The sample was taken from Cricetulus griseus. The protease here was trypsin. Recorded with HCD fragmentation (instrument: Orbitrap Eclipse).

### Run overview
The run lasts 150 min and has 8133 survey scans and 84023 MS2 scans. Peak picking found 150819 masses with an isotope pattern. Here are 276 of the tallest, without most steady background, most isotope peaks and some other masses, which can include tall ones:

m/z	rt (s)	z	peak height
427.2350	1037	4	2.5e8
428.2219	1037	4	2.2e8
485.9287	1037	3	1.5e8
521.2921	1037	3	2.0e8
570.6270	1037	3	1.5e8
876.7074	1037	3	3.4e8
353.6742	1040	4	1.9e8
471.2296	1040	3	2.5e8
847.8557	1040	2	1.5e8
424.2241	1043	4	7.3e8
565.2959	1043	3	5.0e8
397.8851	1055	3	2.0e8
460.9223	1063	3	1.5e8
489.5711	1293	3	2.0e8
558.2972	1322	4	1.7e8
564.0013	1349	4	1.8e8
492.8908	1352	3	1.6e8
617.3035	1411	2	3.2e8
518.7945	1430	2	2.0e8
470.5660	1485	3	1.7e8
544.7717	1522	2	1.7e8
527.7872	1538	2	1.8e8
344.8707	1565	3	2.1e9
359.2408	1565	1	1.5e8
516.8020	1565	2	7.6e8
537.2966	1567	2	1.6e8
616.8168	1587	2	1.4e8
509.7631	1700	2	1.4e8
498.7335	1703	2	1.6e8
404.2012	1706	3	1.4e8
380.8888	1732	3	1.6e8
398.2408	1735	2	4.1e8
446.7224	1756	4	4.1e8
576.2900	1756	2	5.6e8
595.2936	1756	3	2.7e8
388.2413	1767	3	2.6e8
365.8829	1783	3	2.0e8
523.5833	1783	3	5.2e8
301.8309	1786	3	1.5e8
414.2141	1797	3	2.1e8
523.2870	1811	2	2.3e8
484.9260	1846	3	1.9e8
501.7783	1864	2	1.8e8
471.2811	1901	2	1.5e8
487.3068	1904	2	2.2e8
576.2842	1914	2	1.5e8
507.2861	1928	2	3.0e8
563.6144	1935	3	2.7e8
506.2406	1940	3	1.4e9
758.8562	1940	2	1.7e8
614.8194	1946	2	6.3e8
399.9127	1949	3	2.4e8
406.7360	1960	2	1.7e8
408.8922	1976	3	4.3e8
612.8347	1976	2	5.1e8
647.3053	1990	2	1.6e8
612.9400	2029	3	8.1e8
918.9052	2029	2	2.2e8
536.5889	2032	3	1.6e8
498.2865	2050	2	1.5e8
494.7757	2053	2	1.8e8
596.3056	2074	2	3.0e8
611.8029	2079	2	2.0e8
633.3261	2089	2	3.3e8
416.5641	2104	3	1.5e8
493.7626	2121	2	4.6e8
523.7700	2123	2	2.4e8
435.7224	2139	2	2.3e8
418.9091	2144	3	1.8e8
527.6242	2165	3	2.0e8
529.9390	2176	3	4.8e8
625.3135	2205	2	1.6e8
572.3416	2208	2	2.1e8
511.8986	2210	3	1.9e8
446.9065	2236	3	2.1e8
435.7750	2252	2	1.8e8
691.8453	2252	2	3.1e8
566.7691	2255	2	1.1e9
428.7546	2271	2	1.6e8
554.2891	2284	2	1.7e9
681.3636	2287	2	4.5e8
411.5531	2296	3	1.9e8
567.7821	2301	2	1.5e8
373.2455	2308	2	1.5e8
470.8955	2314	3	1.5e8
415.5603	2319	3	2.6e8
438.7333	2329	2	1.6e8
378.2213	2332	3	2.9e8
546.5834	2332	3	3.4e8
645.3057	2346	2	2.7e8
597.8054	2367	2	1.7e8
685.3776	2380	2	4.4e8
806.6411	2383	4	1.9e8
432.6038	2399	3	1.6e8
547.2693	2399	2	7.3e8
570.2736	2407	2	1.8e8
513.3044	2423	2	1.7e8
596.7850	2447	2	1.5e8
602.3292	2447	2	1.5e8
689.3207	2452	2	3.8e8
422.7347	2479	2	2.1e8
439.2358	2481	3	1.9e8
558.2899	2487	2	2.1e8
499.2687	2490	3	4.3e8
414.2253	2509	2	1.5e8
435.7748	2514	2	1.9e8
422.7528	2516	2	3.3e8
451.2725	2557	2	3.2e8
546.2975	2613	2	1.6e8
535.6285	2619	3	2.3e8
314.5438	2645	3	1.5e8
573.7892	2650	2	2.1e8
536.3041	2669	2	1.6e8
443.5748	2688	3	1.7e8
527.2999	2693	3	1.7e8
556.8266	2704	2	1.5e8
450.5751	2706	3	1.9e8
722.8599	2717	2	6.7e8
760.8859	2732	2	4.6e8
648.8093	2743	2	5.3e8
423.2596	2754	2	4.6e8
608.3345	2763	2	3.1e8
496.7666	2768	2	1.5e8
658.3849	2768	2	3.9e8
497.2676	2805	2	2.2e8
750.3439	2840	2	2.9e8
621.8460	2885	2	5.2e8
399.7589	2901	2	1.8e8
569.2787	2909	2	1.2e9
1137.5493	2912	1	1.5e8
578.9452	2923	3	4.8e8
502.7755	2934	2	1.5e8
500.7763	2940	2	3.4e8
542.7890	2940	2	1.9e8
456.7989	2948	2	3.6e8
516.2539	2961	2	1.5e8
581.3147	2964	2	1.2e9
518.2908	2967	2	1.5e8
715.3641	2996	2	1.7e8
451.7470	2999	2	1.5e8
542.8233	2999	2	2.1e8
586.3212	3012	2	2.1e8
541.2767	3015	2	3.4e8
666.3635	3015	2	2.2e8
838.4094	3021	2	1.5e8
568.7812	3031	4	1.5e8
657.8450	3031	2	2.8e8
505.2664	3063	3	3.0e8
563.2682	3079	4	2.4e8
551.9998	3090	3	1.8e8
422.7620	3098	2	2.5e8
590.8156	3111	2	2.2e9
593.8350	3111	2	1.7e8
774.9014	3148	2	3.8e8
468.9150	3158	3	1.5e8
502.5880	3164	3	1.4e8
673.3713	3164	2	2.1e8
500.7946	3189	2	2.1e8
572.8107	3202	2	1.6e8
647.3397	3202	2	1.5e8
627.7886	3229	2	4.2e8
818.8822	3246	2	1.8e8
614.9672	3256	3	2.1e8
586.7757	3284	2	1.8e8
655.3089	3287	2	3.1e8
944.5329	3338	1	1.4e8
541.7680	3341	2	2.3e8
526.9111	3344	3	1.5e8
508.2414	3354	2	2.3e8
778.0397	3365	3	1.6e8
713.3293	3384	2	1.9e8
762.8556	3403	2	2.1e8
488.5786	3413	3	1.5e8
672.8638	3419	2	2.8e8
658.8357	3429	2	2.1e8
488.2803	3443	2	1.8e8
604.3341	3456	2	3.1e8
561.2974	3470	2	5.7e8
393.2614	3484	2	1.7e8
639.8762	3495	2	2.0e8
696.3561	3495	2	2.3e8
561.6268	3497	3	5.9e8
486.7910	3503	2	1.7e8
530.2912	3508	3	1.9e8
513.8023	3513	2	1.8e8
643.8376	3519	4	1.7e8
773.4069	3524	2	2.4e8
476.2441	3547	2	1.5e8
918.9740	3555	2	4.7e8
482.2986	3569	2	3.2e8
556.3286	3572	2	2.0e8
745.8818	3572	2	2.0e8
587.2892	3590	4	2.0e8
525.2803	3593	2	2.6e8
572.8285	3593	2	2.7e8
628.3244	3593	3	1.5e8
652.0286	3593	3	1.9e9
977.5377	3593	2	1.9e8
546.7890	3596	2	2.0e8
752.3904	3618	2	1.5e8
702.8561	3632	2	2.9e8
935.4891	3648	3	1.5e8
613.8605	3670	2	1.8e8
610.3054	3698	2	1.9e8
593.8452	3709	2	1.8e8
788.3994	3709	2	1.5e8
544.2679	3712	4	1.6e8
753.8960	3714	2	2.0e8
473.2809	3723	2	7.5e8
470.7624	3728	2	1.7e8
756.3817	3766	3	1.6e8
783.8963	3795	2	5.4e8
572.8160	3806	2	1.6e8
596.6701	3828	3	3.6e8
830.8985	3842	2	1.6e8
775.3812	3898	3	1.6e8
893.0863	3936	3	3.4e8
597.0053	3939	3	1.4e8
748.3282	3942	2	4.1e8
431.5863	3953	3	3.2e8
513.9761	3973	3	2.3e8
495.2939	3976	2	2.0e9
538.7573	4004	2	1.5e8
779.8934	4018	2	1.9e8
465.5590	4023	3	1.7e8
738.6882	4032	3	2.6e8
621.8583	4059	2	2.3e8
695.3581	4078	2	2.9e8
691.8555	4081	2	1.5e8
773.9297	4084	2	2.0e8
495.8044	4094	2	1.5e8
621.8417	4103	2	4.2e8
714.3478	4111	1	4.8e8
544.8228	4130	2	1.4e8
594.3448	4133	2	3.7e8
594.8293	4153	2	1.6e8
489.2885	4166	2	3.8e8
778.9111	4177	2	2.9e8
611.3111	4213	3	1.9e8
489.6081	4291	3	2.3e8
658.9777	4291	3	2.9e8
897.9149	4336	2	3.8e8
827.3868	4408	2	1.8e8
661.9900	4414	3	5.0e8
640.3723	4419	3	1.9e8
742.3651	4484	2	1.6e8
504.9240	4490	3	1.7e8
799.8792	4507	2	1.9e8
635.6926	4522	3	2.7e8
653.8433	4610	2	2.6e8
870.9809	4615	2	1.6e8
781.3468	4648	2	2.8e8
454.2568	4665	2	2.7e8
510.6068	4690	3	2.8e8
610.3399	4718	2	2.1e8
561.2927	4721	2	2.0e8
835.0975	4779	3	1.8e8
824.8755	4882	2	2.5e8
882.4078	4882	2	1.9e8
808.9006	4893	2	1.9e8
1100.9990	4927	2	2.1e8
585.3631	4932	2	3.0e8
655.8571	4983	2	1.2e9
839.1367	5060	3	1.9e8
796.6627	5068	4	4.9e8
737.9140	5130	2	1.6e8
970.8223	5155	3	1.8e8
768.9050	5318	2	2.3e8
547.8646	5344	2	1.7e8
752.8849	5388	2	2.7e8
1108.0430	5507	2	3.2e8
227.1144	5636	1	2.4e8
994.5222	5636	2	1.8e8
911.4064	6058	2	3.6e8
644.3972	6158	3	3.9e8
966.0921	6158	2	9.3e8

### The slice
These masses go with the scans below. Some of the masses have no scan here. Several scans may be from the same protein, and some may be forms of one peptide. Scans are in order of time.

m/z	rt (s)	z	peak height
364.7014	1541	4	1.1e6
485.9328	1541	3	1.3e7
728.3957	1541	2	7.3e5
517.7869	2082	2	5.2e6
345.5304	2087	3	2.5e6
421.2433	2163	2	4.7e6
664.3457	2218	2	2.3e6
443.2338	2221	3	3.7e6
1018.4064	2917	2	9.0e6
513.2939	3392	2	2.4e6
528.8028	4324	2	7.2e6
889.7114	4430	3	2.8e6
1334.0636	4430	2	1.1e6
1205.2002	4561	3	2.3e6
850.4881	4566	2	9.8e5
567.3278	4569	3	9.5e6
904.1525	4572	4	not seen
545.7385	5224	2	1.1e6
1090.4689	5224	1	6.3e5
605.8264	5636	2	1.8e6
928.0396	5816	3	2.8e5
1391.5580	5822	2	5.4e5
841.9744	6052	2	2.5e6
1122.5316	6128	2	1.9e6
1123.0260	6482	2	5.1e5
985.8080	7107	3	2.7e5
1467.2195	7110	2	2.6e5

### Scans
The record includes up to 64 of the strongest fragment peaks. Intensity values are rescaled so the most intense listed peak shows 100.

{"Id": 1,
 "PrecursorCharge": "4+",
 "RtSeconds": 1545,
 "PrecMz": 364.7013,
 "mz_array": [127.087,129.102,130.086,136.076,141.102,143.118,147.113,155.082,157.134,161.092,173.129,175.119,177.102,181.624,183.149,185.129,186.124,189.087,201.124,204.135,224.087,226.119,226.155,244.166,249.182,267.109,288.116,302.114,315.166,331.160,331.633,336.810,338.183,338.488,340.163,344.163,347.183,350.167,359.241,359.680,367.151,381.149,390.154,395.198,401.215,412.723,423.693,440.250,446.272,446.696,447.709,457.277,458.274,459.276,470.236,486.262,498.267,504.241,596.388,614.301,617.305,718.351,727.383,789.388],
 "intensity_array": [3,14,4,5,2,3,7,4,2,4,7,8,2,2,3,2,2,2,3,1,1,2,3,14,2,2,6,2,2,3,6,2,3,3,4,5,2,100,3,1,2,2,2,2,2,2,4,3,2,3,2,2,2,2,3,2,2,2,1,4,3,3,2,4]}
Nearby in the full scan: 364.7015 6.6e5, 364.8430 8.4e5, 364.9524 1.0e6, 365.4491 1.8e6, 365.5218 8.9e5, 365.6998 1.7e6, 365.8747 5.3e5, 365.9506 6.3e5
Suggested sequence: KDENKIDGVNVPK, 90%
What each peak is: 129.102: y(1)-H2O, 130.086: y(1)-NH3, 147.113: y(1), 226.119: b(2)-H2O, 226.155: y(2)-H2O, 244.166: y(2), 412.723: y(8)-NH3²⁺, 440.250: y(4)-NH3, 457.277: y(4)

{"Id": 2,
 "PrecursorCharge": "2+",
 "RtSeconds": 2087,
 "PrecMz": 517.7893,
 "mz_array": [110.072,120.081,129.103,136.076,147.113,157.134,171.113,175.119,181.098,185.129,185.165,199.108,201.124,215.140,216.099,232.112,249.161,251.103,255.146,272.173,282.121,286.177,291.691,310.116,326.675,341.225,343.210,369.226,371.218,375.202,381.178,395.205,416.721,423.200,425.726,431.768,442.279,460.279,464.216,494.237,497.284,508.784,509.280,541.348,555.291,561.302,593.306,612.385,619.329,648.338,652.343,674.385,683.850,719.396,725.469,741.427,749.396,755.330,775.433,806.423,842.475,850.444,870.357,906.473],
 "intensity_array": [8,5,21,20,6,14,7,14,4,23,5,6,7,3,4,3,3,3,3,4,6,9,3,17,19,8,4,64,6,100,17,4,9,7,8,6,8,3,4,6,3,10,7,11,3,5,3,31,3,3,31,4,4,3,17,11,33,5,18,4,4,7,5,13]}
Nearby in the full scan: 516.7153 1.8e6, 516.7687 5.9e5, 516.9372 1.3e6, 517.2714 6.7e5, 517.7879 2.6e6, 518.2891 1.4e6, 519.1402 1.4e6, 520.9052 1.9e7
Suggested sequence: KMTLSLADR, 90%
What each peak is: 175.119: y(1), 508.784: parent-H2O²⁺, 509.280: parent-NH3²⁺, 775.433: y(7), 906.473: y(8)
Likely also present: ALTPPADPPR (2+, m/z 517.79): 185.129: b(2), 272.173: y(2), 286.177: b(3), 369.226: y(3), 555.291: y(5), 652.343: y(6), 749.396: y(7), 850.444: y(8)

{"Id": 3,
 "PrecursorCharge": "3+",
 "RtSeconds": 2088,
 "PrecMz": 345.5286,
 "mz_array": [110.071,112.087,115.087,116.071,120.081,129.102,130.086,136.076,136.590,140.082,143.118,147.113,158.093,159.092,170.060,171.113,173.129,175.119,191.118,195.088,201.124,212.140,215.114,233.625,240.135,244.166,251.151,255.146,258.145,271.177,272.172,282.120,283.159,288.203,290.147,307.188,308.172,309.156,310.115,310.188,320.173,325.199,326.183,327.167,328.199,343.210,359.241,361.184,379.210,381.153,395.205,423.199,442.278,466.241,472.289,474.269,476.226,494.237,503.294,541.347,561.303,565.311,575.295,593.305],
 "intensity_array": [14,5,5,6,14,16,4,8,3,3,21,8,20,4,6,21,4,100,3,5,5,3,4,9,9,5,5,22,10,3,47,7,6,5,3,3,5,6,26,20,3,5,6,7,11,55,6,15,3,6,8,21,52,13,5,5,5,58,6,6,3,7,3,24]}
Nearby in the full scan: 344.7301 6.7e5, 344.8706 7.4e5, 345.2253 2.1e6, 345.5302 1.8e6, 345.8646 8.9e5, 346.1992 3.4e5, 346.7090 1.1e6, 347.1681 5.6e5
Suggested sequence: KMTLSLADR, 98%
What each peak is: 112.087: imm R-NH3, 158.093: y(1)-NH3, 175.119: y(1), 290.147: y(2), 361.184: b(3), 379.210: y(7)-H2O²⁺, 474.269: b(4), 561.303: b(5)

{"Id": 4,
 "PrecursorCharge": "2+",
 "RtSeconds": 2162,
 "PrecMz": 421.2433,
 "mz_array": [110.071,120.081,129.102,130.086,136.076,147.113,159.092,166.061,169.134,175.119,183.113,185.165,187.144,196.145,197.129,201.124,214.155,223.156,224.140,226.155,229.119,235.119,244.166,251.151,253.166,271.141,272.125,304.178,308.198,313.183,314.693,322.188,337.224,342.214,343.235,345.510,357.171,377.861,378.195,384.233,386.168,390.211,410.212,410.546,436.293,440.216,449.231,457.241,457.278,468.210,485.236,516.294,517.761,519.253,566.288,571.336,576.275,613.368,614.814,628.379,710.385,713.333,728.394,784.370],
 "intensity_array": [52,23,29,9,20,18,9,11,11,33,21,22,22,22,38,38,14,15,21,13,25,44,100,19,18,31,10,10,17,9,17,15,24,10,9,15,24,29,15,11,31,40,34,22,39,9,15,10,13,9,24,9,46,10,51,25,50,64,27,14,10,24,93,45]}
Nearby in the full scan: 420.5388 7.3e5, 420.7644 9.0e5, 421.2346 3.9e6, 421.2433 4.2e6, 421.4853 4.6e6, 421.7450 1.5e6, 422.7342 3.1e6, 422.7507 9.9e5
Relative to scan 1, this peptide measures about 614.30 Da lighter. Shared peaks include scan 1's y(1), y(2) and y(4).
Suggested sequence: IDGVNVPK, 99%
What each peak is: 129.102: y(1)-H2O, 130.086: y(1)-NH3, 147.113: y(1), 201.124: a(2), 226.155: y(2)-H2O, 229.119: b(2), 244.166: y(2), 271.141: internal-GVN, 272.125: internal-DGV, 343.235: y(3), 386.168: internal-DGVN, 457.278: y(4), 613.368: y(6), 710.385: y(7)-H2O, 728.394: y(7)
Likely also present: QLIVPPHLAHGESGAR (4+, m/z 421.24): 175.119: y(1), 390.211: y(4), 519.253: y(5), 576.275: y(6), 713.333: y(7), 784.370: y(8)

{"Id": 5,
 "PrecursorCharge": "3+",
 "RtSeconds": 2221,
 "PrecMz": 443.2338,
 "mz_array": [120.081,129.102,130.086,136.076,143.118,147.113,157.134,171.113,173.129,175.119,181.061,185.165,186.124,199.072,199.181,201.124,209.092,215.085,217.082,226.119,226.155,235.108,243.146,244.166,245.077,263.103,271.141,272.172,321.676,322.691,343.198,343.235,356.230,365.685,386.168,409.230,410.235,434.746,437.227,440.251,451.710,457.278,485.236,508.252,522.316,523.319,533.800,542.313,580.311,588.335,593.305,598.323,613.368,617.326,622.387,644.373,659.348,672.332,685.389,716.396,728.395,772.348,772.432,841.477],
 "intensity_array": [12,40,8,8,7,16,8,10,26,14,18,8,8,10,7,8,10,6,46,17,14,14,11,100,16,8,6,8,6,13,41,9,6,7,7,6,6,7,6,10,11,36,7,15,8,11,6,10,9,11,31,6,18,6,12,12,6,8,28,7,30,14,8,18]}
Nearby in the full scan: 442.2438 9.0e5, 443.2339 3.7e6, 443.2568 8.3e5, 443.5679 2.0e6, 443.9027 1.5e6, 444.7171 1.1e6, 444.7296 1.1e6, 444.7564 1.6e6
Against scan 1, this peptide measures about 128.10 Da lighter. The peaks in common include that scan's y(1), y(2) and y(4).
Suggested sequence: DENKIDGVNVPK, 99%
What each peak is: 129.102: y(1)-H2O, 130.086: y(1)-NH3, 147.113: y(1), 217.082: a(2), 226.155: y(2)-H2O, 235.108: b(4)-H2O²⁺, 244.166: y(2), 245.077: b(2), 271.141: internal-GVN, 343.235: y(3), 356.230: internal-NKI, 386.168: internal-DGVN, 437.227: parent-H2O³⁺, 440.251: y(4)-NH3, 457.278: y(4), 533.800: y(10)-NH3²⁺, 542.313: y(10)²⁺, 598.323: y(11)-NH3²⁺, 613.368: y(6), 728.395: y(7), 772.348: b(7), 841.477: y(8)

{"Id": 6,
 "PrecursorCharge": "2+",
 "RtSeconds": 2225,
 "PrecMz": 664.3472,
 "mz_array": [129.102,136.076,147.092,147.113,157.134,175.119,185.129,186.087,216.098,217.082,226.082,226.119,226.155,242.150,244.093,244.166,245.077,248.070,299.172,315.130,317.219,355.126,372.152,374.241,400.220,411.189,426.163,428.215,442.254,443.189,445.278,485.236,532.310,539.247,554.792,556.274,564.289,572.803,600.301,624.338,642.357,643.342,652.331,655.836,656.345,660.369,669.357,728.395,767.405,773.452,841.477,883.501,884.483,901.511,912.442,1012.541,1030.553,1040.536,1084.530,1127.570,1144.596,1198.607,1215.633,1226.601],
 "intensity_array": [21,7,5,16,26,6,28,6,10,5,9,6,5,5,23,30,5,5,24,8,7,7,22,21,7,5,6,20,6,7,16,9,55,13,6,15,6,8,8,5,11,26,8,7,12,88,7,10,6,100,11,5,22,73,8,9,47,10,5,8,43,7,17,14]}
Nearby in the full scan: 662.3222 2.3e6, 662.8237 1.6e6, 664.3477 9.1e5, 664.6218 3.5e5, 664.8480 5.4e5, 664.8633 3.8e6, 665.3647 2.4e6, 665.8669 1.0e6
Same neutral mass as scan 5, in a different charge state and at about the same time. The peaks in common include that scan's b(2), y(1), y(2), y(7) and y(8).
Suggested sequence: DENKIDGVNVPK, 90%
What each peak is: 129.102: y(1)-H2O, 147.113: y(1), 217.082: a(2), 226.155: y(2)-H2O, 244.166: y(2), 245.077: b(2), 600.301: b(5), 655.836: parent-NH3²⁺, 728.395: y(7), 841.477: y(8), 1084.530: b(10)
Likely also present: LANEQIQSAGGLK (2+, m/z 664.86): 185.129: b(2), 299.172: b(3), 317.219: y(3), 374.241: y(4), 428.215: b(4), 445.278: y(5), 532.310: y(6), 556.274: b(5), 660.369: y(7), 669.357: b(6), 773.452: y(8), 901.511: y(9), 1030.553: y(10), 1144.596: y(11), 1215.633: y(12)

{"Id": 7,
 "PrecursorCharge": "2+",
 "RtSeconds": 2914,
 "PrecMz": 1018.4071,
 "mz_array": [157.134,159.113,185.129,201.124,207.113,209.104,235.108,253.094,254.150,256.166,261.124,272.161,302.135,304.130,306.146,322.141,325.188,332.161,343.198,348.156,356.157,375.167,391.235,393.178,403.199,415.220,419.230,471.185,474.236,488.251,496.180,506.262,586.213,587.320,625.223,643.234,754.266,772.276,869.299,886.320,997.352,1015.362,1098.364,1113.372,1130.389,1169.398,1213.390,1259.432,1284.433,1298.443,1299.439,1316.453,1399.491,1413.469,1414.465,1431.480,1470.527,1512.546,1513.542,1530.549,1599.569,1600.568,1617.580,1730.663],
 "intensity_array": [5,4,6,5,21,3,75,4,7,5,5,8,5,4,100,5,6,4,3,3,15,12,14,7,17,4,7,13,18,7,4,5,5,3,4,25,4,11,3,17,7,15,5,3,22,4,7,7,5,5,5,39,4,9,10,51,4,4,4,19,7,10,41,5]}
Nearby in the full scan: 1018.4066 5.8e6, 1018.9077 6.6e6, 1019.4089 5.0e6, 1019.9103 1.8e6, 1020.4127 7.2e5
Suggested sequence: YAALSVDGEDENEGDDHAE, 99%
What each peak is: 157.134: internal-AL-CO, 185.129: internal-AL, 201.124: internal-LS, 207.113: a(2), 209.104: internal-HA, 235.108: b(2), 253.094: internal-DH, 254.150: internal-ALS-H2O, 256.166: internal-AAL, 272.161: internal-ALS, 302.135: internal-SVD, 306.146: b(3), 343.198: internal-AALS, 356.157: y(3), 391.235: a(4), 415.220: internal-LSVD, 419.230: b(4), 471.185: y(4), 488.251: b(5)-H2O, 506.262: b(5), 586.213: y(5), 587.320: b(6)-H2O, 625.223: y(6)-H2O, 643.234: y(6), 754.266: y(7)-H2O, 772.276: y(7), 869.299: y(8)-NH3, 886.320: y(8), 997.352: y(9)-H2O, 1015.362: y(9), 1113.372: y(10)-NH3, 1130.389: y(10), 1259.432: y(11), 1298.443: y(12)-H2O, 1299.439: y(12)-NH3, 1316.453: y(12), 1413.469: y(13)-H2O, 1414.465: y(13)-NH3, 1431.480: y(13), 1512.546: y(14)-H2O, 1513.542: y(14)-H2O isotope, 1530.549: y(14), 1599.569: y(15)-H2O, 1600.568: y(15)-NH3, 1617.580: y(15), 1730.663: y(16)

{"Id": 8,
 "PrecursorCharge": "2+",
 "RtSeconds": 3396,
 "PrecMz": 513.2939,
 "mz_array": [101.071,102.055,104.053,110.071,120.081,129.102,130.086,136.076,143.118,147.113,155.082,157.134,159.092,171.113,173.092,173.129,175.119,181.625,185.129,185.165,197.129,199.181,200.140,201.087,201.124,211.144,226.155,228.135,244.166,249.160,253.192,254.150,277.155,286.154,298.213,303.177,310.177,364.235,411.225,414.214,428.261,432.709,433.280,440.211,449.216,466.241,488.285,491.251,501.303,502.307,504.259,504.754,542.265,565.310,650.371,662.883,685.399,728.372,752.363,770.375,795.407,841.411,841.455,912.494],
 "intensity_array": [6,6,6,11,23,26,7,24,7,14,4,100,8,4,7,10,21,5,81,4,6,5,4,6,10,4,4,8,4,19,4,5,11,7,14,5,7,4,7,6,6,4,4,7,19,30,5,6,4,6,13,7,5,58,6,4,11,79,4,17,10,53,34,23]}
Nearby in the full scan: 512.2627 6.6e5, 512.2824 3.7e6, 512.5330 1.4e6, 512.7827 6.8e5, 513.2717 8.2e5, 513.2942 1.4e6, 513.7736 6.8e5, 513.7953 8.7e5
Suggested sequence: LALYVYQR, 99%
What each peak is: 101.071: imm Q, 136.076: imm Y, 157.134: a(2), 175.119: y(1), 185.129: b(2), 249.160: internal-LY-CO, 277.155: internal-LY, 286.154: y(2)-NH3, 298.213: b(3), 303.177: y(2), 449.216: y(3)-NH3, 466.241: y(3), 565.310: y(4), 728.372: y(5), 841.455: y(6), 912.494: y(7)

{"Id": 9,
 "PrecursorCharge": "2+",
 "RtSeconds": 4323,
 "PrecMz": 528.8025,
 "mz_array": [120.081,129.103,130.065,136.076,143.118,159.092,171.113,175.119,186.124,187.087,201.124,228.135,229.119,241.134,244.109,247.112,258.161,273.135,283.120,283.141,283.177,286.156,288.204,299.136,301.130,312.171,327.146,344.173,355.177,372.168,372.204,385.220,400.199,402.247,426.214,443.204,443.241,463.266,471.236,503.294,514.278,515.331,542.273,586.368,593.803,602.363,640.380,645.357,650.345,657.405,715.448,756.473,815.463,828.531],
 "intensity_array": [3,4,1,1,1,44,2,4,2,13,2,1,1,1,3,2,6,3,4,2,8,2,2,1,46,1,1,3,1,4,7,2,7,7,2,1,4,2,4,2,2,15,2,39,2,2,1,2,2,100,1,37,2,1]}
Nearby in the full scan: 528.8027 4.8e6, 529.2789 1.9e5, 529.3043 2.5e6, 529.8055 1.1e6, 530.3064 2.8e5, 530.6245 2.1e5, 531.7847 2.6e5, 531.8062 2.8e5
Suggested sequence: GGWVAALNLR, 99%
What each peak is: 143.118: internal-VA-CO, 159.092: imm W, 171.113: internal-VA, 175.119: y(1), 228.135: internal-LN, 244.109: internal-GW, 258.161: internal-WV-CO, 273.135: a(3), 283.120: b(3)-H2O, 286.156: internal-WV, 288.204: y(2), 301.130: b(3), 372.204: a(4), 385.220: y(3)-NH3, 400.199: b(4), 402.247: y(3), 443.241: a(5), 463.266: y(8)-NH3²⁺, 471.236: b(5), 514.278: a(6), 515.331: y(4), 542.273: b(6), 586.368: y(5), 640.380: y(6)-NH3, 657.405: y(6), 756.473: y(7)

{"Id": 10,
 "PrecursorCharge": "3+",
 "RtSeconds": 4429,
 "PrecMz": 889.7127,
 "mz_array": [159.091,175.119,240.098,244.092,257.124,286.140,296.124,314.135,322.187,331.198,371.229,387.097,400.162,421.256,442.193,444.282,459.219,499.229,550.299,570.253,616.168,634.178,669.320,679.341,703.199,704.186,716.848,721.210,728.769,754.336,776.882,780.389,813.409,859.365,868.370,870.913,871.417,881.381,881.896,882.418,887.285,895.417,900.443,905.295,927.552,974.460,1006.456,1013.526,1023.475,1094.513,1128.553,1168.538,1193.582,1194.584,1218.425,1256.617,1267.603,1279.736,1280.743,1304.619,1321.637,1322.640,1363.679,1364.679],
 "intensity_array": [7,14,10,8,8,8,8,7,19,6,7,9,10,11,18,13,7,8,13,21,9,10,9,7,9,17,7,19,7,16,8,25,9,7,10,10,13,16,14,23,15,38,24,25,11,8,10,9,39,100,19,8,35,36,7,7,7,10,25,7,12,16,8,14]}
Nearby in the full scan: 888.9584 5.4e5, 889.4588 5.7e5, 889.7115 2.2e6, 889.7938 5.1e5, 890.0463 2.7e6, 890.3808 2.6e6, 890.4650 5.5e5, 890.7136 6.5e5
Suggested sequence: QDC[+57.0215]DDSPSPSEQQVAQDTEEVFR, 99%
What each peak is: 175.119: y(1), 244.092: b(2), 257.124: internal-QQ, 296.124: internal-PSE-H2O, 314.135: internal-PSE, 322.187: y(2), 387.097: b(3)-NH3, 421.256: y(3), 442.193: internal-PSEQ, 550.299: y(4), 570.253: internal-PSEQQ, 616.168: b(5)-H2O, 634.178: b(5), 669.320: internal-PSEQQV, 679.341: y(5), 703.199: b(6)-H2O, 704.186: b(6)-NH3, 721.210: b(6), 780.389: y(6), 887.285: b(8)-H2O, 895.417: y(7), 905.295: b(8), 1006.456: y(8)-NH3, 1023.475: y(8), 1094.513: y(9), 1193.582: y(10), 1194.584: y(10) isotope, 1218.425: b(11), 1304.619: y(11)-NH3, 1321.637: y(11), 1322.640: y(11) isotope
Likely also present: IKEVLGSSLPSNWQDISLDDSHVK (3+, m/z 889.80): 371.229: b(3), 813.409: y(7), 900.443: y(8), 927.552: b(9), 1013.526: y(9), 1128.553: y(10), 1256.617: y(11)

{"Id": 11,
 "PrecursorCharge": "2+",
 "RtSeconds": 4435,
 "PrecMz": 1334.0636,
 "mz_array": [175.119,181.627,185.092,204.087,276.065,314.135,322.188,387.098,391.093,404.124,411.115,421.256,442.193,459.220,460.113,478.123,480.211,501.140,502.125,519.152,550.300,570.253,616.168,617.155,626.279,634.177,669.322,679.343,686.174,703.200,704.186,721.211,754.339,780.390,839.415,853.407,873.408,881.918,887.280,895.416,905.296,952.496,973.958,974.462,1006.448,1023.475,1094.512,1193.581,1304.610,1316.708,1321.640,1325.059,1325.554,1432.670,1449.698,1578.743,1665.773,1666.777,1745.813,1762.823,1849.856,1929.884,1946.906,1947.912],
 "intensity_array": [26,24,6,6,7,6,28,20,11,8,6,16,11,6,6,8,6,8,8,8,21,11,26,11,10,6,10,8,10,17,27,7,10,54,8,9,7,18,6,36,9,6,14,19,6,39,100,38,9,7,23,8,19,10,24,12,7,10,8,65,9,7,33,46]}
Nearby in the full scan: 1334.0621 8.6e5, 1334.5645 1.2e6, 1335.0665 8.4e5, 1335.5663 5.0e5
The same neutral mass as scan 10, at another charge and at about the same time. Shared peaks include scan 10's y(4), y(5), y(6), y(7), y(8), y(9), y(10) and y(11).
Suggested sequence: QDC[+57.0215]DDSPSPSEQQVAQDTEEVFR, 99%
What each peak is: 175.119: y(1), 185.092: internal-SP, 276.065: internal-DC[+57.0215], 314.135: internal-PSE, 322.188: y(2), 387.098: b(3)-NH3, 391.093: internal-DC[+57.0215]D, 404.124: b(3), 421.256: y(3), 442.193: internal-PSEQ, 478.123: internal-C[+57.0215]DDS, 501.140: b(4)-H2O, 502.125: b(4)-NH3, 519.152: b(4), 550.300: y(4), 570.253: internal-PSEQQ, 616.168: b(5)-H2O, 617.155: b(5)-NH3, 626.279: internal-PSPSEQ, 634.177: b(5), 669.322: internal-PSEQQV, 679.343: y(5), 703.200: b(6)-H2O, 704.186: b(6)-NH3, 721.211: b(6), 780.390: y(6), 873.408: y(15)-NH3²⁺, 881.918: y(15)²⁺, 887.280: b(8)-H2O, 895.416: y(7), 905.296: b(8), 973.958: y(17)²⁺, 974.462: y(17)²⁺ isotope, 1006.448: y(8)-NH3, 1023.475: y(8), 1094.512: y(9), 1193.581: y(10), 1304.610: y(11)-NH3, 1321.640: y(11), 1325.059: parent-H2O²⁺, 1325.554: parent-NH3²⁺, 1432.670: y(12)-NH3, 1449.698: y(12), 1578.743: y(13), 1665.773: y(14), 1666.777: y(14) isotope, 1745.813: y(15)-NH3, 1762.823: y(15), 1849.856: y(16), 1929.884: y(17)-NH3, 1946.906: y(17), 1947.912: y(17) isotope

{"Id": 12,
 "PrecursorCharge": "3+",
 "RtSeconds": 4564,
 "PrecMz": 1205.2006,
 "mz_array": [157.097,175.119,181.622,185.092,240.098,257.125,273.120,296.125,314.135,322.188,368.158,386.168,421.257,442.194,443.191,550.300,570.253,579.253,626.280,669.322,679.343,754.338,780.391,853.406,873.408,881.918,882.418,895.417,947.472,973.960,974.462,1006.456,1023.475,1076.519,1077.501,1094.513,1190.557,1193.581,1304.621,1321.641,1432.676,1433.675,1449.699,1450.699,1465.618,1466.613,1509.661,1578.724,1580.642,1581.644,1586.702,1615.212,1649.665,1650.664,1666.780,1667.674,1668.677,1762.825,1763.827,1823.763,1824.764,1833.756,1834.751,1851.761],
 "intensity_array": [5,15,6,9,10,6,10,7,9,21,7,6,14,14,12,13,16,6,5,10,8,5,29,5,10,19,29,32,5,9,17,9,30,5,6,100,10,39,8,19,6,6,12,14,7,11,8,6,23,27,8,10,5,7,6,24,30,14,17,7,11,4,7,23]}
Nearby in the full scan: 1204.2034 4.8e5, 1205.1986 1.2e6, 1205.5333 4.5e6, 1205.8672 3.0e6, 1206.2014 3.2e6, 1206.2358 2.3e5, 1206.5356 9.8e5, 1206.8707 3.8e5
Against scan 10, this peptide measures about 946.46 Da heavier. The peaks in common include that scan's y(4), y(5), y(6), y(7), y(8), y(9), y(10) and y(11). Moved by the same mass: that scan's b(2) to 1190.557 (b(12) here), b(5) to 1580.642 (b(15) here), b(6) to 1667.674 (b(16) here), b(8) to 1851.761 (b(18) here).
Suggested sequence: [+42.0106]-ASGQGPGPPRQDC[+57.0215]DDSPSPSEQQVAQDTEEVFR, 99%
What each peak is: 157.097: internal-SP-CO, 175.119: y(1), 185.092: internal-SP, 240.098: b(3)-H2O, 257.125: internal-QQ, 273.120: internal-SGQ, 296.125: internal-PSE-H2O, 314.135: internal-PSE, 322.188: y(2), 368.158: b(4)-H2O, 386.168: b(4), 421.257: y(3), 442.194: internal-PSEQ, 443.191: b(5), 550.300: y(4), 570.253: internal-PSEQQ, 579.253: b(7)-H2O, 626.280: internal-PSPSEQ, 669.322: internal-PSEQQV, 679.343: y(5), 780.391: y(6), 873.408: y(15)-NH3²⁺, 881.918: y(15)²⁺, 882.418: y(15)²⁺ isotope, 895.417: y(7), 947.472: b(10), 973.960: y(17)²⁺, 974.462: y(17)²⁺ isotope, 1006.456: y(8)-NH3, 1023.475: y(8), 1094.513: y(9), 1190.557: b(12), 1193.581: y(10), 1304.621: y(11)-NH3, 1321.641: y(11), 1432.676: y(12)-NH3, 1433.675: y(12)-NH3 isotope, 1449.699: y(12), 1450.699: y(12) isotope, 1465.618: b(14), 1466.613: b(14) isotope, 1580.642: b(15), 1581.644: b(15) isotope, 1649.665: b(16)-H2O, 1650.664: b(16)-H2O isotope, 1667.674: b(16), 1668.677: b(16) isotope, 1762.825: y(15), 1763.827: y(15) isotope, 1823.763: a(18), 1824.764: a(18) isotope, 1833.756: b(18)-H2O, 1834.751: b(18)-H2O isotope, 1851.761: b(18)

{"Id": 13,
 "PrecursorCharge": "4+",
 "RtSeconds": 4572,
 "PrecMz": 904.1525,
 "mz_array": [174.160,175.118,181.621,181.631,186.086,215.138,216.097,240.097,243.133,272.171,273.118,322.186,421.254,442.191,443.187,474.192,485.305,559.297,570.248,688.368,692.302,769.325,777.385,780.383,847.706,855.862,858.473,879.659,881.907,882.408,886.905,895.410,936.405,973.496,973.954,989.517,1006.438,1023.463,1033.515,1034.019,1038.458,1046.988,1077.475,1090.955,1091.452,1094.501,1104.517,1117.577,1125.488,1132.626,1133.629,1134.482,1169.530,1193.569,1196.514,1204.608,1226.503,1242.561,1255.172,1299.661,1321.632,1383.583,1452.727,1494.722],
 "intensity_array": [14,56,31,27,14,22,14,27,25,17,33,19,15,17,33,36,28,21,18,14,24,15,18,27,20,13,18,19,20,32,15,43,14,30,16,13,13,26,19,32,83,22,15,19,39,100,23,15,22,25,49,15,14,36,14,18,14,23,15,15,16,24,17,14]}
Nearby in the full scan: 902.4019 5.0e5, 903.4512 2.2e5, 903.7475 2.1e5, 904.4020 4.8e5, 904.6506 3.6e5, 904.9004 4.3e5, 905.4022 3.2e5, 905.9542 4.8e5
Same neutral mass as scan 12, in a different charge state and at about the same time. Recurring here: scan 12's y(6), y(7), y(8), y(9), y(10), y(11), y(15)²⁺ and y(17)²⁺.
Suggested sequence: [+42.0106]-ASGQGPGPPRQDC[+57.0215]DDSPSPSEQQVAQDTEEVFR, 90%
What each peak is: 175.118: y(1), 240.097: b(3)-H2O, 273.118: internal-SGQ, 322.186: y(2), 421.254: y(3), 442.191: internal-PSEQ, 443.187: b(5), 570.248: internal-PSEQQ, 780.383: y(6), 881.907: y(15)²⁺, 882.408: y(15)²⁺ isotope, 895.410: y(7), 973.954: y(17)²⁺, 1006.438: y(26)³⁺, 1023.463: y(8), 1077.475: y(9)-NH3, 1094.501: y(9), 1193.569: y(10), 1321.632: y(11)

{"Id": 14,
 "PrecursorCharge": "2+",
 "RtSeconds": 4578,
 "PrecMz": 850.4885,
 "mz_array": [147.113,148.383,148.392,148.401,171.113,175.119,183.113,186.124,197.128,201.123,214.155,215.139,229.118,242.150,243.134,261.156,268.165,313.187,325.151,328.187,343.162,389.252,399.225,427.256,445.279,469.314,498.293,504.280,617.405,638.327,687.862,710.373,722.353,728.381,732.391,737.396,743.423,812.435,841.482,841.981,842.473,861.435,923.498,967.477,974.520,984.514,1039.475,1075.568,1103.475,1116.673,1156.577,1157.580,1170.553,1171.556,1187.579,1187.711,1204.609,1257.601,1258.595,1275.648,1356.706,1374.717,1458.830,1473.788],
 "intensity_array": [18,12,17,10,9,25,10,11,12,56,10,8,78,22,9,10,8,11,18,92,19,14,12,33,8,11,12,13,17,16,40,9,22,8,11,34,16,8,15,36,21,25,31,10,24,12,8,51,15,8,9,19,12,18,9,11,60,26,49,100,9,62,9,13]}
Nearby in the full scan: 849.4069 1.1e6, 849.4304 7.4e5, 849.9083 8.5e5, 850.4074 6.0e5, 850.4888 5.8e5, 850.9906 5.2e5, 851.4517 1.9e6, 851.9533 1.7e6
Suggested sequence: QLAAEAEELKPLFLK, 90%
What each peak is: 147.113: y(1), 214.155: a(2), 242.150: b(2), 313.187: b(3), 617.405: y(5), 841.482: parent-H2O²⁺, 841.981: parent-NH3²⁺, 1116.673: y(9), 1187.711: y(10), 1458.830: y(13)
Likely also present: DIVVAETLEDLDKNK (2+, m/z 851.45): 229.118: b(2), 261.156: y(2), 328.187: b(3), 389.252: y(3), 427.256: b(4), 498.293: b(5), 504.280: y(4), 728.381: b(7), 732.391: y(6), 861.435: y(7), 974.520: y(8), 1075.568: y(9), 1204.609: y(10), 1275.648: y(11), 1374.717: y(12), 1473.788: y(13)

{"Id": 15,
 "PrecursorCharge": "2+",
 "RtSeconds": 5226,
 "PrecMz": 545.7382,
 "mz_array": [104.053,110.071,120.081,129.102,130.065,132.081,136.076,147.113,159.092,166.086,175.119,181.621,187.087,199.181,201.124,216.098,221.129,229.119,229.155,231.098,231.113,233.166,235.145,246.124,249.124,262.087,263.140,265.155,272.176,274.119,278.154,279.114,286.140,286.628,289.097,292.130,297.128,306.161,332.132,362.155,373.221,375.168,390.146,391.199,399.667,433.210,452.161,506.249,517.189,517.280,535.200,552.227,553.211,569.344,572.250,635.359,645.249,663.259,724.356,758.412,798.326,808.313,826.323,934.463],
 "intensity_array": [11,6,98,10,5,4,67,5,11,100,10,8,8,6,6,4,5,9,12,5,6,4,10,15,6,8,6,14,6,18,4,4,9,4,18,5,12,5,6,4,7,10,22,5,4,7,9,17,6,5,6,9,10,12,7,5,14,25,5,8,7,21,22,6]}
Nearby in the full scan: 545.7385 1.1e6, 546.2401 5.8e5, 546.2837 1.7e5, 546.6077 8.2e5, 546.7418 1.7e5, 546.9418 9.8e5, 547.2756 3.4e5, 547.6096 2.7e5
Suggested sequence: SWTC[+57.0215]QYVF, 99%
What each peak is: 120.081: imm F, 136.076: imm Y, 159.092: imm W, 166.086: y(1), 235.145: internal-YV-CO, 246.124: a(2), 262.087: internal-TC[+57.0215], 263.140: internal-YV, 265.155: y(2), 274.119: b(2), 289.097: internal-C[+57.0215]Q, 292.130: internal-QY, 375.168: b(3), 390.146: internal-TC[+57.0215]Q, 391.199: internal-QYV, 452.161: internal-C[+57.0215]QY, 517.189: b(4)-H2O, 535.200: b(4), 553.211: internal-TC[+57.0215]QY, 645.249: b(5)-H2O, 663.259: b(5), 798.326: a(6), 808.313: b(6)-H2O, 826.323: b(6)

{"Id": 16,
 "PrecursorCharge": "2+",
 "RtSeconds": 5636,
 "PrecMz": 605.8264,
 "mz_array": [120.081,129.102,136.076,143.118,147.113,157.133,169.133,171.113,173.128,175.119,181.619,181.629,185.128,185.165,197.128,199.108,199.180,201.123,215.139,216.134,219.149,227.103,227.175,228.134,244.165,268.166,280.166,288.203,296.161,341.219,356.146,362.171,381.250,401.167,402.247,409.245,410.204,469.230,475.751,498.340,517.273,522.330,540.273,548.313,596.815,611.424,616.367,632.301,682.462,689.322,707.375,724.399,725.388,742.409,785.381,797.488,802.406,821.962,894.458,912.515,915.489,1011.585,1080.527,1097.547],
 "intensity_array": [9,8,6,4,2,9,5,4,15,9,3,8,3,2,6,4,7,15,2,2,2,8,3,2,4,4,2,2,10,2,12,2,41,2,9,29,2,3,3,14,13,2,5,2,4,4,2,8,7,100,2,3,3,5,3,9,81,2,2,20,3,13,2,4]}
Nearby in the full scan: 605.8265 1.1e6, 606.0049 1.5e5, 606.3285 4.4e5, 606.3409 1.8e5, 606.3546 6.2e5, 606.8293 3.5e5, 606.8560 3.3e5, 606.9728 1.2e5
Suggested sequence: [-17.0265]-QLAIIGDDINR, 99%
What each peak is: 143.118: internal-IG-CO, 157.133: internal-LA-CO, 171.113: internal-IG, 175.119: y(1), 185.128: internal-LA, 197.128: a(2), 199.180: internal-II-CO, 227.175: internal-II, 228.134: internal-IN, 268.166: a(3), 296.161: b(3), 381.250: a(4), 401.167: internal-IGDD, 402.247: y(3), 409.245: b(4), 517.273: y(4), 522.330: b(5), 596.815: parent-H2O²⁺, 632.301: y(5), 689.322: y(6), 785.381: y(7)-NH3, 802.406: y(7), 915.489: y(8)

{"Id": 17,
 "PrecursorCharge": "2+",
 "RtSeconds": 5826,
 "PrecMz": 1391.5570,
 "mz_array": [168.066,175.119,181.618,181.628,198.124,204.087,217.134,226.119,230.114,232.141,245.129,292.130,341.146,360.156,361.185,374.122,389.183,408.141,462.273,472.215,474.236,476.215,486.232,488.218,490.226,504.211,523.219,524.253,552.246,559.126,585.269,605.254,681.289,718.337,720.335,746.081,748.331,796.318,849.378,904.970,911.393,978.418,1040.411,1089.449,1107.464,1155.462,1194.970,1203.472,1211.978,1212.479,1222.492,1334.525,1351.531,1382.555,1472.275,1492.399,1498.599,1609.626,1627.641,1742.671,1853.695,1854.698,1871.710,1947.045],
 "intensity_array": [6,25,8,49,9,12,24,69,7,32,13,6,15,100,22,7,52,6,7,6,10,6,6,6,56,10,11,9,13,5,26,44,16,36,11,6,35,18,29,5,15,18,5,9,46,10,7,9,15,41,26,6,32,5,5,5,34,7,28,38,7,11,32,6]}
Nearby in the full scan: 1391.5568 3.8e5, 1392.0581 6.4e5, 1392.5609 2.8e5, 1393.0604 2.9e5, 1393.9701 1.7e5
Suggested sequence: PFDPQYYEDEFEDEEMLDEEGR, 99%
What each peak is: 175.119: y(1), 198.124: internal-PQ-CO, 217.134: a(2), 226.119: internal-PQ, 232.141: y(2), 245.129: b(2), 292.130: internal-QY, 341.146: internal-DPQ, 360.156: b(3), 361.185: y(3), 374.122: internal-EDE, 389.183: internal-PQY, 408.141: internal-YED, 472.215: y(4)-H2O, 488.218: internal-FDPQ, 490.226: y(4), 504.211: internal-DPQY, 552.246: internal-PQYY, 585.269: b(5), 605.254: y(5), 681.289: internal-PQYYE, 718.337: y(6), 720.335: a(6), 748.331: b(6), 796.318: internal-PQYYED, 849.378: y(7), 911.393: b(7), 978.418: y(8), 1089.449: y(9)-H2O, 1107.464: y(9), 1155.462: b(9), 1203.472: y(19)-NH3²⁺, 1211.978: y(19)²⁺, 1212.479: y(19)²⁺ isotope, 1222.492: y(10), 1351.531: y(11), 1382.555: parent-H2O²⁺, 1498.599: y(12), 1609.626: y(13)-H2O, 1627.641: y(13), 1742.671: y(14), 1853.695: y(15)-H2O, 1854.698: y(15)-NH3, 1871.710: y(15)

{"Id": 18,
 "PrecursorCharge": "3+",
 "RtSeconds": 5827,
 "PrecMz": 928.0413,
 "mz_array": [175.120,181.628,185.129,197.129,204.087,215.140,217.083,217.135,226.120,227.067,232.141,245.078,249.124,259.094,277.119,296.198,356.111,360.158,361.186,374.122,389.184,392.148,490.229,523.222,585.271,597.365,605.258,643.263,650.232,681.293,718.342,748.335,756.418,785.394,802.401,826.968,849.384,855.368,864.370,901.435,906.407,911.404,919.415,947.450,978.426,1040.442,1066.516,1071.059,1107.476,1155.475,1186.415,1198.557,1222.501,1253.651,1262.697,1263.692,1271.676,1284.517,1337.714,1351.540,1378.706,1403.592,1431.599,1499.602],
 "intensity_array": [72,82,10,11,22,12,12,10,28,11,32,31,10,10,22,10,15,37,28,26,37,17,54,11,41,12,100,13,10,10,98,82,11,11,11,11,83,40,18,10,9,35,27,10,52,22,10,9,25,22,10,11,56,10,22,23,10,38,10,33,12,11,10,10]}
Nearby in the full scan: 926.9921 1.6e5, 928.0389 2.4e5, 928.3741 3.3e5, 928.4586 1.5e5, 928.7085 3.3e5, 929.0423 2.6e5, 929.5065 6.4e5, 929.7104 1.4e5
Same neutral mass as scan 17, in a different charge state and at about the same time. The peaks in common include that scan's y(4), y(5), y(6), y(7), y(8), y(9), y(10) and y(11).
Suggested sequence: PFDPQYYEDEFEDEEMLDEEGR, 99%
What each peak is: 175.120: y(1), 217.083: internal-ED-CO, 217.135: a(2), 226.120: internal-PQ, 227.067: internal-ED-H2O, 232.141: y(2), 245.078: internal-ED, 249.124: internal-EF-CO, 259.094: internal-EE, 277.119: internal-EF, 356.111: internal-EDE-H2O, 360.158: b(3), 361.186: y(3), 374.122: internal-EDE, 389.184: internal-PQY, 392.148: internal-DEF, 490.229: y(4), 585.271: b(5), 605.258: y(5), 681.293: internal-PQYYE, 718.342: y(6), 748.335: b(6), 849.384: y(7), 911.404: b(7), 978.426: y(8), 1040.442: b(8), 1107.476: y(9), 1155.475: b(9), 1222.501: y(10), 1284.517: b(10), 1351.540: y(11)

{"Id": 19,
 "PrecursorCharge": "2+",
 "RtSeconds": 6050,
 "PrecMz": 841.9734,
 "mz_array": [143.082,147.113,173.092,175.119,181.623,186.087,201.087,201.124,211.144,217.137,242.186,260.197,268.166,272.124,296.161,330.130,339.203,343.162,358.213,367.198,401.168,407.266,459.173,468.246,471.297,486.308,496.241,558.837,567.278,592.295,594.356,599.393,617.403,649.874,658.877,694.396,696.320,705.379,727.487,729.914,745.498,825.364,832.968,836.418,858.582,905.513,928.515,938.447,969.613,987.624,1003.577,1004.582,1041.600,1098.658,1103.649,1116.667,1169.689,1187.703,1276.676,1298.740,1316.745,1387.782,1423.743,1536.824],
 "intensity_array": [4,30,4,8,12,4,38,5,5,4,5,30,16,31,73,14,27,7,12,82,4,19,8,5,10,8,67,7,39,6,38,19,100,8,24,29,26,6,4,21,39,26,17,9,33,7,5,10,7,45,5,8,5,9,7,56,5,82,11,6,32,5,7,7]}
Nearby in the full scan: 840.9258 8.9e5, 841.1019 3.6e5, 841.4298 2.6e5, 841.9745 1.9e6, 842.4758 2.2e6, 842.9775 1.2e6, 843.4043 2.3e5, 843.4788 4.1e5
Compared with scan 14, the neutral mass is about 17.03 Da lighter. The peaks in common include that scan's y(1), y(5), y(9) and y(10). Moved by the same mass: that scan's b(3) to 296.161.
Suggested sequence: [-17.0265]-QLAAEAEELKPLFLK, 99%
What each peak is: 143.082: internal-AA, 147.113: y(1), 173.092: internal-AE-CO, 201.087: internal-AE, 211.144: internal-PL, 242.186: y(2)-H2O, 260.197: y(2), 268.166: a(3), 272.124: internal-AAE, 296.161: b(3), 330.130: internal-EAE, 339.203: a(4), 343.162: internal-AAEA, 358.213: internal-PLF, 367.198: b(4), 401.168: internal-AEAE, 407.266: y(3), 459.173: internal-EAEE, 468.246: a(5), 471.297: internal-PLFL, 486.308: internal-KPLF, 496.241: b(5), 558.837: y(9)²⁺, 567.278: b(6), 594.356: y(10)²⁺, 617.403: y(5), 649.874: y(11)-H2O²⁺, 658.877: y(11)²⁺, 694.396: y(12)²⁺, 696.320: b(7), 729.914: y(13)²⁺, 745.498: y(6), 825.364: b(8), 832.968: parent-H2O²⁺, 858.582: y(7), 938.447: b(9), 969.613: y(8)-H2O, 987.624: y(8), 1098.658: y(9)-H2O, 1116.667: y(9), 1169.689: y(10)-H2O, 1187.703: y(10), 1276.676: b(12), 1298.740: y(11)-H2O, 1316.745: y(11), 1387.782: y(12), 1423.743: b(13), 1536.824: b(14)

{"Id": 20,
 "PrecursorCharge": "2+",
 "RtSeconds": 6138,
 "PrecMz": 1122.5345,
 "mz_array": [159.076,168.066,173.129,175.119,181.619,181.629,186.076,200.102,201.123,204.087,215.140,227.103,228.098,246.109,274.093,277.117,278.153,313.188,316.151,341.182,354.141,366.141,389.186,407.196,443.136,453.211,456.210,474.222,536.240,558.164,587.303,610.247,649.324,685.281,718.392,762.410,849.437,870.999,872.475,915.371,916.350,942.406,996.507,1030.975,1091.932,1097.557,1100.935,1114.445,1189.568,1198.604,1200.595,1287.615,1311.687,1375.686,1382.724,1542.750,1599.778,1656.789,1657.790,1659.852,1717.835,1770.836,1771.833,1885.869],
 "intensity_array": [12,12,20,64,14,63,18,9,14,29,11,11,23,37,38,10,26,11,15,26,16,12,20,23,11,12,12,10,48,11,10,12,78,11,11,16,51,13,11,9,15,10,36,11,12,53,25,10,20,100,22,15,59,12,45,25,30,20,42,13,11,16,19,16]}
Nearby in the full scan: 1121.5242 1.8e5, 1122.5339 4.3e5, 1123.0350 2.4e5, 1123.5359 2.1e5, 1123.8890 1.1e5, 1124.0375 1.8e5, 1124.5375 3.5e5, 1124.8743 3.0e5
Suggested sequence: SASLDNGGC[+57.0215]ALTTFSILEEMK, 99%
What each peak is: 159.076: b(2), 173.129: internal-SL-CO, 201.123: internal-SL, 215.140: internal-LT, 228.098: b(3)-H2O, 246.109: b(3), 278.153: y(2), 316.151: internal-SLD, 341.182: b(4)-H2O, 389.186: y(3)-H2O, 407.196: y(3), 456.210: b(5)-H2O, 474.222: b(5), 536.240: y(4), 649.324: y(5), 685.281: b(8)-NH3, 762.410: y(6), 849.437: y(7), 915.371: b(10)-H2O, 916.350: b(10)-NH3, 996.507: y(8), 1097.557: y(9), 1198.604: y(10), 1311.687: y(11), 1382.724: y(12), 1542.750: y(13), 1599.778: y(14), 1656.789: y(15), 1770.836: y(16), 1771.833: y(16) isotope, 1885.869: y(17)

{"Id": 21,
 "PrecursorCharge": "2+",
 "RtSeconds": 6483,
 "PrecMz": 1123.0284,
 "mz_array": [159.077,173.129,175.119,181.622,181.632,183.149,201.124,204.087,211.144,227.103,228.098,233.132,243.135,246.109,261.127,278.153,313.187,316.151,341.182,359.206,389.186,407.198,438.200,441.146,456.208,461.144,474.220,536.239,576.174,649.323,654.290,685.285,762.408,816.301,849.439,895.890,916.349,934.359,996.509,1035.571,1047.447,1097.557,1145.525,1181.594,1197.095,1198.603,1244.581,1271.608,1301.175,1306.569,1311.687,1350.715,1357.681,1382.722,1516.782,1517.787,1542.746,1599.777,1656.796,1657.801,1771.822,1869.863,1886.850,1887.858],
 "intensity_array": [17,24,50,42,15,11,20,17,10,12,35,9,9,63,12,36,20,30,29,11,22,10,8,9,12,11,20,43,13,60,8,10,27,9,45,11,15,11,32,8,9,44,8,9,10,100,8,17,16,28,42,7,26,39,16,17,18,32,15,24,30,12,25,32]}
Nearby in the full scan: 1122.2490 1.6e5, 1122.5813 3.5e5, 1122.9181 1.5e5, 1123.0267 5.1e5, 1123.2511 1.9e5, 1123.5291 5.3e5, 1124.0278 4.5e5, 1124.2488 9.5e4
Relative to scan 20, this peptide measures about 0.99 Da heavier. Recurring here: that scan's y(8), y(9), y(10), y(11), y(12), y(13), y(14) and y(15). Shifted by that mass: that scan's y(16) to 1771.822, y(17) to 1886.850.
Suggested sequence: SASLDN[+0.9840]GGC[+57.0215]ALTTFSILEEMK, 98%
What each peak is: 159.077: b(2), 173.129: internal-SL-CO, 201.124: internal-SL, 228.098: b(3)-H2O, 243.135: internal-LE, 246.109: b(3), 261.127: y(2)-NH3, 278.153: y(2), 316.151: internal-SLD, 341.182: b(4)-H2O, 389.186: y(3)-H2O, 407.198: y(3), 456.208: b(5)-H2O, 474.220: b(5), 536.239: y(4), 649.323: y(5), 685.285: b(8)-H2O, 762.408: y(6), 849.439: y(7), 916.349: b(10)-H2O, 934.359: b(10), 996.509: y(8), 1047.447: b(11), 1097.557: y(9), 1198.603: y(10), 1311.687: y(11), 1382.722: y(12), 1542.746: y(13), 1599.777: y(14), 1656.796: y(15), 1657.801: y(15) isotope, 1771.822: y(16), 1886.850: y(17), 1887.858: y(17) isotope

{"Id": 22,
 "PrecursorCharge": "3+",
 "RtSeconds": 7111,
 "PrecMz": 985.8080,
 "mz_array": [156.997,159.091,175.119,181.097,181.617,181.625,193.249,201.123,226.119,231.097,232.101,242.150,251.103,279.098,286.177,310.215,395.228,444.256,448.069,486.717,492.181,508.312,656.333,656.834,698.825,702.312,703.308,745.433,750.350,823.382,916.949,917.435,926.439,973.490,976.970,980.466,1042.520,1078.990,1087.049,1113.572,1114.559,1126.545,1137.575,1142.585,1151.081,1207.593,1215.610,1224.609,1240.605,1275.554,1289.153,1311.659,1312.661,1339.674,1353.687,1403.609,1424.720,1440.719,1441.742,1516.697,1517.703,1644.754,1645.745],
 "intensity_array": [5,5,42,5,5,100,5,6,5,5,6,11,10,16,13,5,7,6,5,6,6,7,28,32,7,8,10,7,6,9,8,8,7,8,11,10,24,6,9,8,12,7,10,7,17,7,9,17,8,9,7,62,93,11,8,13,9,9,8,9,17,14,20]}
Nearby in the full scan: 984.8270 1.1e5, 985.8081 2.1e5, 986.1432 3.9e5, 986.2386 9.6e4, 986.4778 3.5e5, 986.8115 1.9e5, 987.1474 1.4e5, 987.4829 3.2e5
Suggested sequence: YDTEFQNLLEQLQPTAGNAYELFTK plus a sodium ion in place of a proton (+21.982 Da), site not determined, 40%
What each peak is: 251.103: a(2), 279.098: b(2), 395.228: y(3), 508.312: y(4), 656.333: y(12)²⁺, 656.834: y(12)²⁺ isotope, 1042.520: y(9), 1275.554: b(10), 1311.659: y(12), 1312.661: y(12) isotope, 1403.609: b(11), 1516.697: b(12), 1644.754: b(13), 1645.745: b(13) isotope

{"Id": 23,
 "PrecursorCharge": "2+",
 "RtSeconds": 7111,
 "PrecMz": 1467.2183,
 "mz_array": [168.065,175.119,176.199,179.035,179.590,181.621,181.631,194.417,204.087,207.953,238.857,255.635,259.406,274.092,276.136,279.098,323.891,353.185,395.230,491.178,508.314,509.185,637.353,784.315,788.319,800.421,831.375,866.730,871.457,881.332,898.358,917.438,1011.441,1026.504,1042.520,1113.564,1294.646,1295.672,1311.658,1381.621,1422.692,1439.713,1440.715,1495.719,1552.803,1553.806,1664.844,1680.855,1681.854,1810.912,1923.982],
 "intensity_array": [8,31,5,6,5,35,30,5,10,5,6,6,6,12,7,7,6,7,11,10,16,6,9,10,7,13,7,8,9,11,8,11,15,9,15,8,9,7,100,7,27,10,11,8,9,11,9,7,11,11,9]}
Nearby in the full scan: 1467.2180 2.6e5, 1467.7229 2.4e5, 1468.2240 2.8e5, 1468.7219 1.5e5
Suggested sequence: YDTEFQNLLEQLQPTAGNAYELFTK, 99%
What each peak is: 276.136: internal-FQ, 279.098: b(2), 395.230: y(3), 491.178: b(4)-H2O, 508.314: y(4), 509.185: b(4), 637.353: y(5), 784.315: b(6), 800.421: y(6), 871.457: y(7), 881.332: b(7)-NH3, 898.358: b(7), 1011.441: b(8), 1042.520: y(9), 1113.564: y(10), 1294.646: y(12)-NH3, 1311.658: y(12), 1381.621: b(11), 1422.692: y(13)-NH3, 1439.713: y(13), 1440.715: y(13) isotope, 1552.803: y(14), 1553.806: y(14) isotope, 1680.855: y(15), 1681.854: y(15) isotope

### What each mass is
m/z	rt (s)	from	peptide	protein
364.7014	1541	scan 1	KDENKIDGVNVPK	Eif4b
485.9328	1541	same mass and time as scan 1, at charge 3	KDENKIDGVNVPK	Eif4b
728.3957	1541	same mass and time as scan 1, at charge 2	KDENKIDGVNVPK	Eif4b
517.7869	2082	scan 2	KMTLSLADR	RNA polymerase-associated protein LEO1 (G3GRH6)
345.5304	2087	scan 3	KMTLSLADR	RNA polymerase-associated protein LEO1 (G3GRH6)
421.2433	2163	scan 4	IDGVNVPK	Eif4b
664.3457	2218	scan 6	DENKIDGVNVPK	Eif4b
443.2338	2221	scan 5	DENKIDGVNVPK	Eif4b
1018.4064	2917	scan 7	YAALSVDGEDENEGDDHAE	Eif4b
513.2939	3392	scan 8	LALYVYQR	Bak1
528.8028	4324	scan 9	GGWVAALNLR	Bak1
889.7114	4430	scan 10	QDC[+57.0215]DDSPSPSEQQVAQDTEEVFR	Bak1
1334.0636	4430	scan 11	QDC[+57.0215]DDSPSPSEQQVAQDTEEVFR	Bak1
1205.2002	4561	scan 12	[+42.0106]-ASGQGPGPPRQDC[+57.0215]DDSPSPSEQQVAQDTEEVFR	Bak1
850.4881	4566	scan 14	QLAAEAEELKPLFLK	SOAT1
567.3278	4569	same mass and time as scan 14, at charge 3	QLAAEAEELKPLFLK	SOAT1
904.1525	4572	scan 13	[+42.0106]-ASGQGPGPPRQDC[+57.0215]DDSPSPSEQQVAQDTEEVFR	Bak1
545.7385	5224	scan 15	SWTC[+57.0215]QYVF	SOAT1
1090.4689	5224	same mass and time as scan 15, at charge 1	SWTC[+57.0215]QYVF	SOAT1
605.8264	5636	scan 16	[-17.0265]-QLAIIGDDINR	Bak1
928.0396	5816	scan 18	PFDPQYYEDEFEDEEMLDEEGR	RNA polymerase-associated protein LEO1 (G3GRH6)
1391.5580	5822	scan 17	PFDPQYYEDEFEDEEMLDEEGR	RNA polymerase-associated protein LEO1 (G3GRH6)
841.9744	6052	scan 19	[-17.0265]-QLAAEAEELKPLFLK	SOAT1
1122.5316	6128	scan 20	SASLDNGGC[+57.0215]ALTTFSILEEMK	SOAT1
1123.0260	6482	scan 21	SASLDN[+0.9840]GGC[+57.0215]ALTTFSILEEMK	SOAT1
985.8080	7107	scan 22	YDTEFQNLLEQLQPTAGNAYELFTK + a sodium ion in place of a proton (+21.982 Da) (site open) (only a guess)	Bak1, if the peptide is right
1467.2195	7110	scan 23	YDTEFQNLLEQLQPTAGNAYELFTK	Bak1

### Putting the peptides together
- Scans 1, 4, 5, 6 and 7: 4 peptides of Eukaryotic translation initiation factor 4B (Eif4b, G3IH96). These scans cover residues 530-542 and 598-616 of its 616 residues.
- Scans 2, 3, 17 and 18: 2 peptides of RNA polymerase-associated protein LEO1 (I79_000125, G3GRH6). These scans cover residues 231-252 and 346-354 of its 760 residues.
- Scans 8, 9, 10, 11, 12, 13, 16 and 23: 6 peptides of Bcl-2 homologous antagonist/killer (Bak1, A1E3K4). These scans cover residues 2-34, 75-85, 87-111, 136-143 and 173-182 of its 209 residues. Scan 22 may belong here too.
- Scans 14, 15, 19, 20 and 21: 3 peptides of Sterol O-acyltransferase 1 (SOAT1, Q60457). These scans cover residues 49-63, 80-100 and 539-546 of its 546 residues.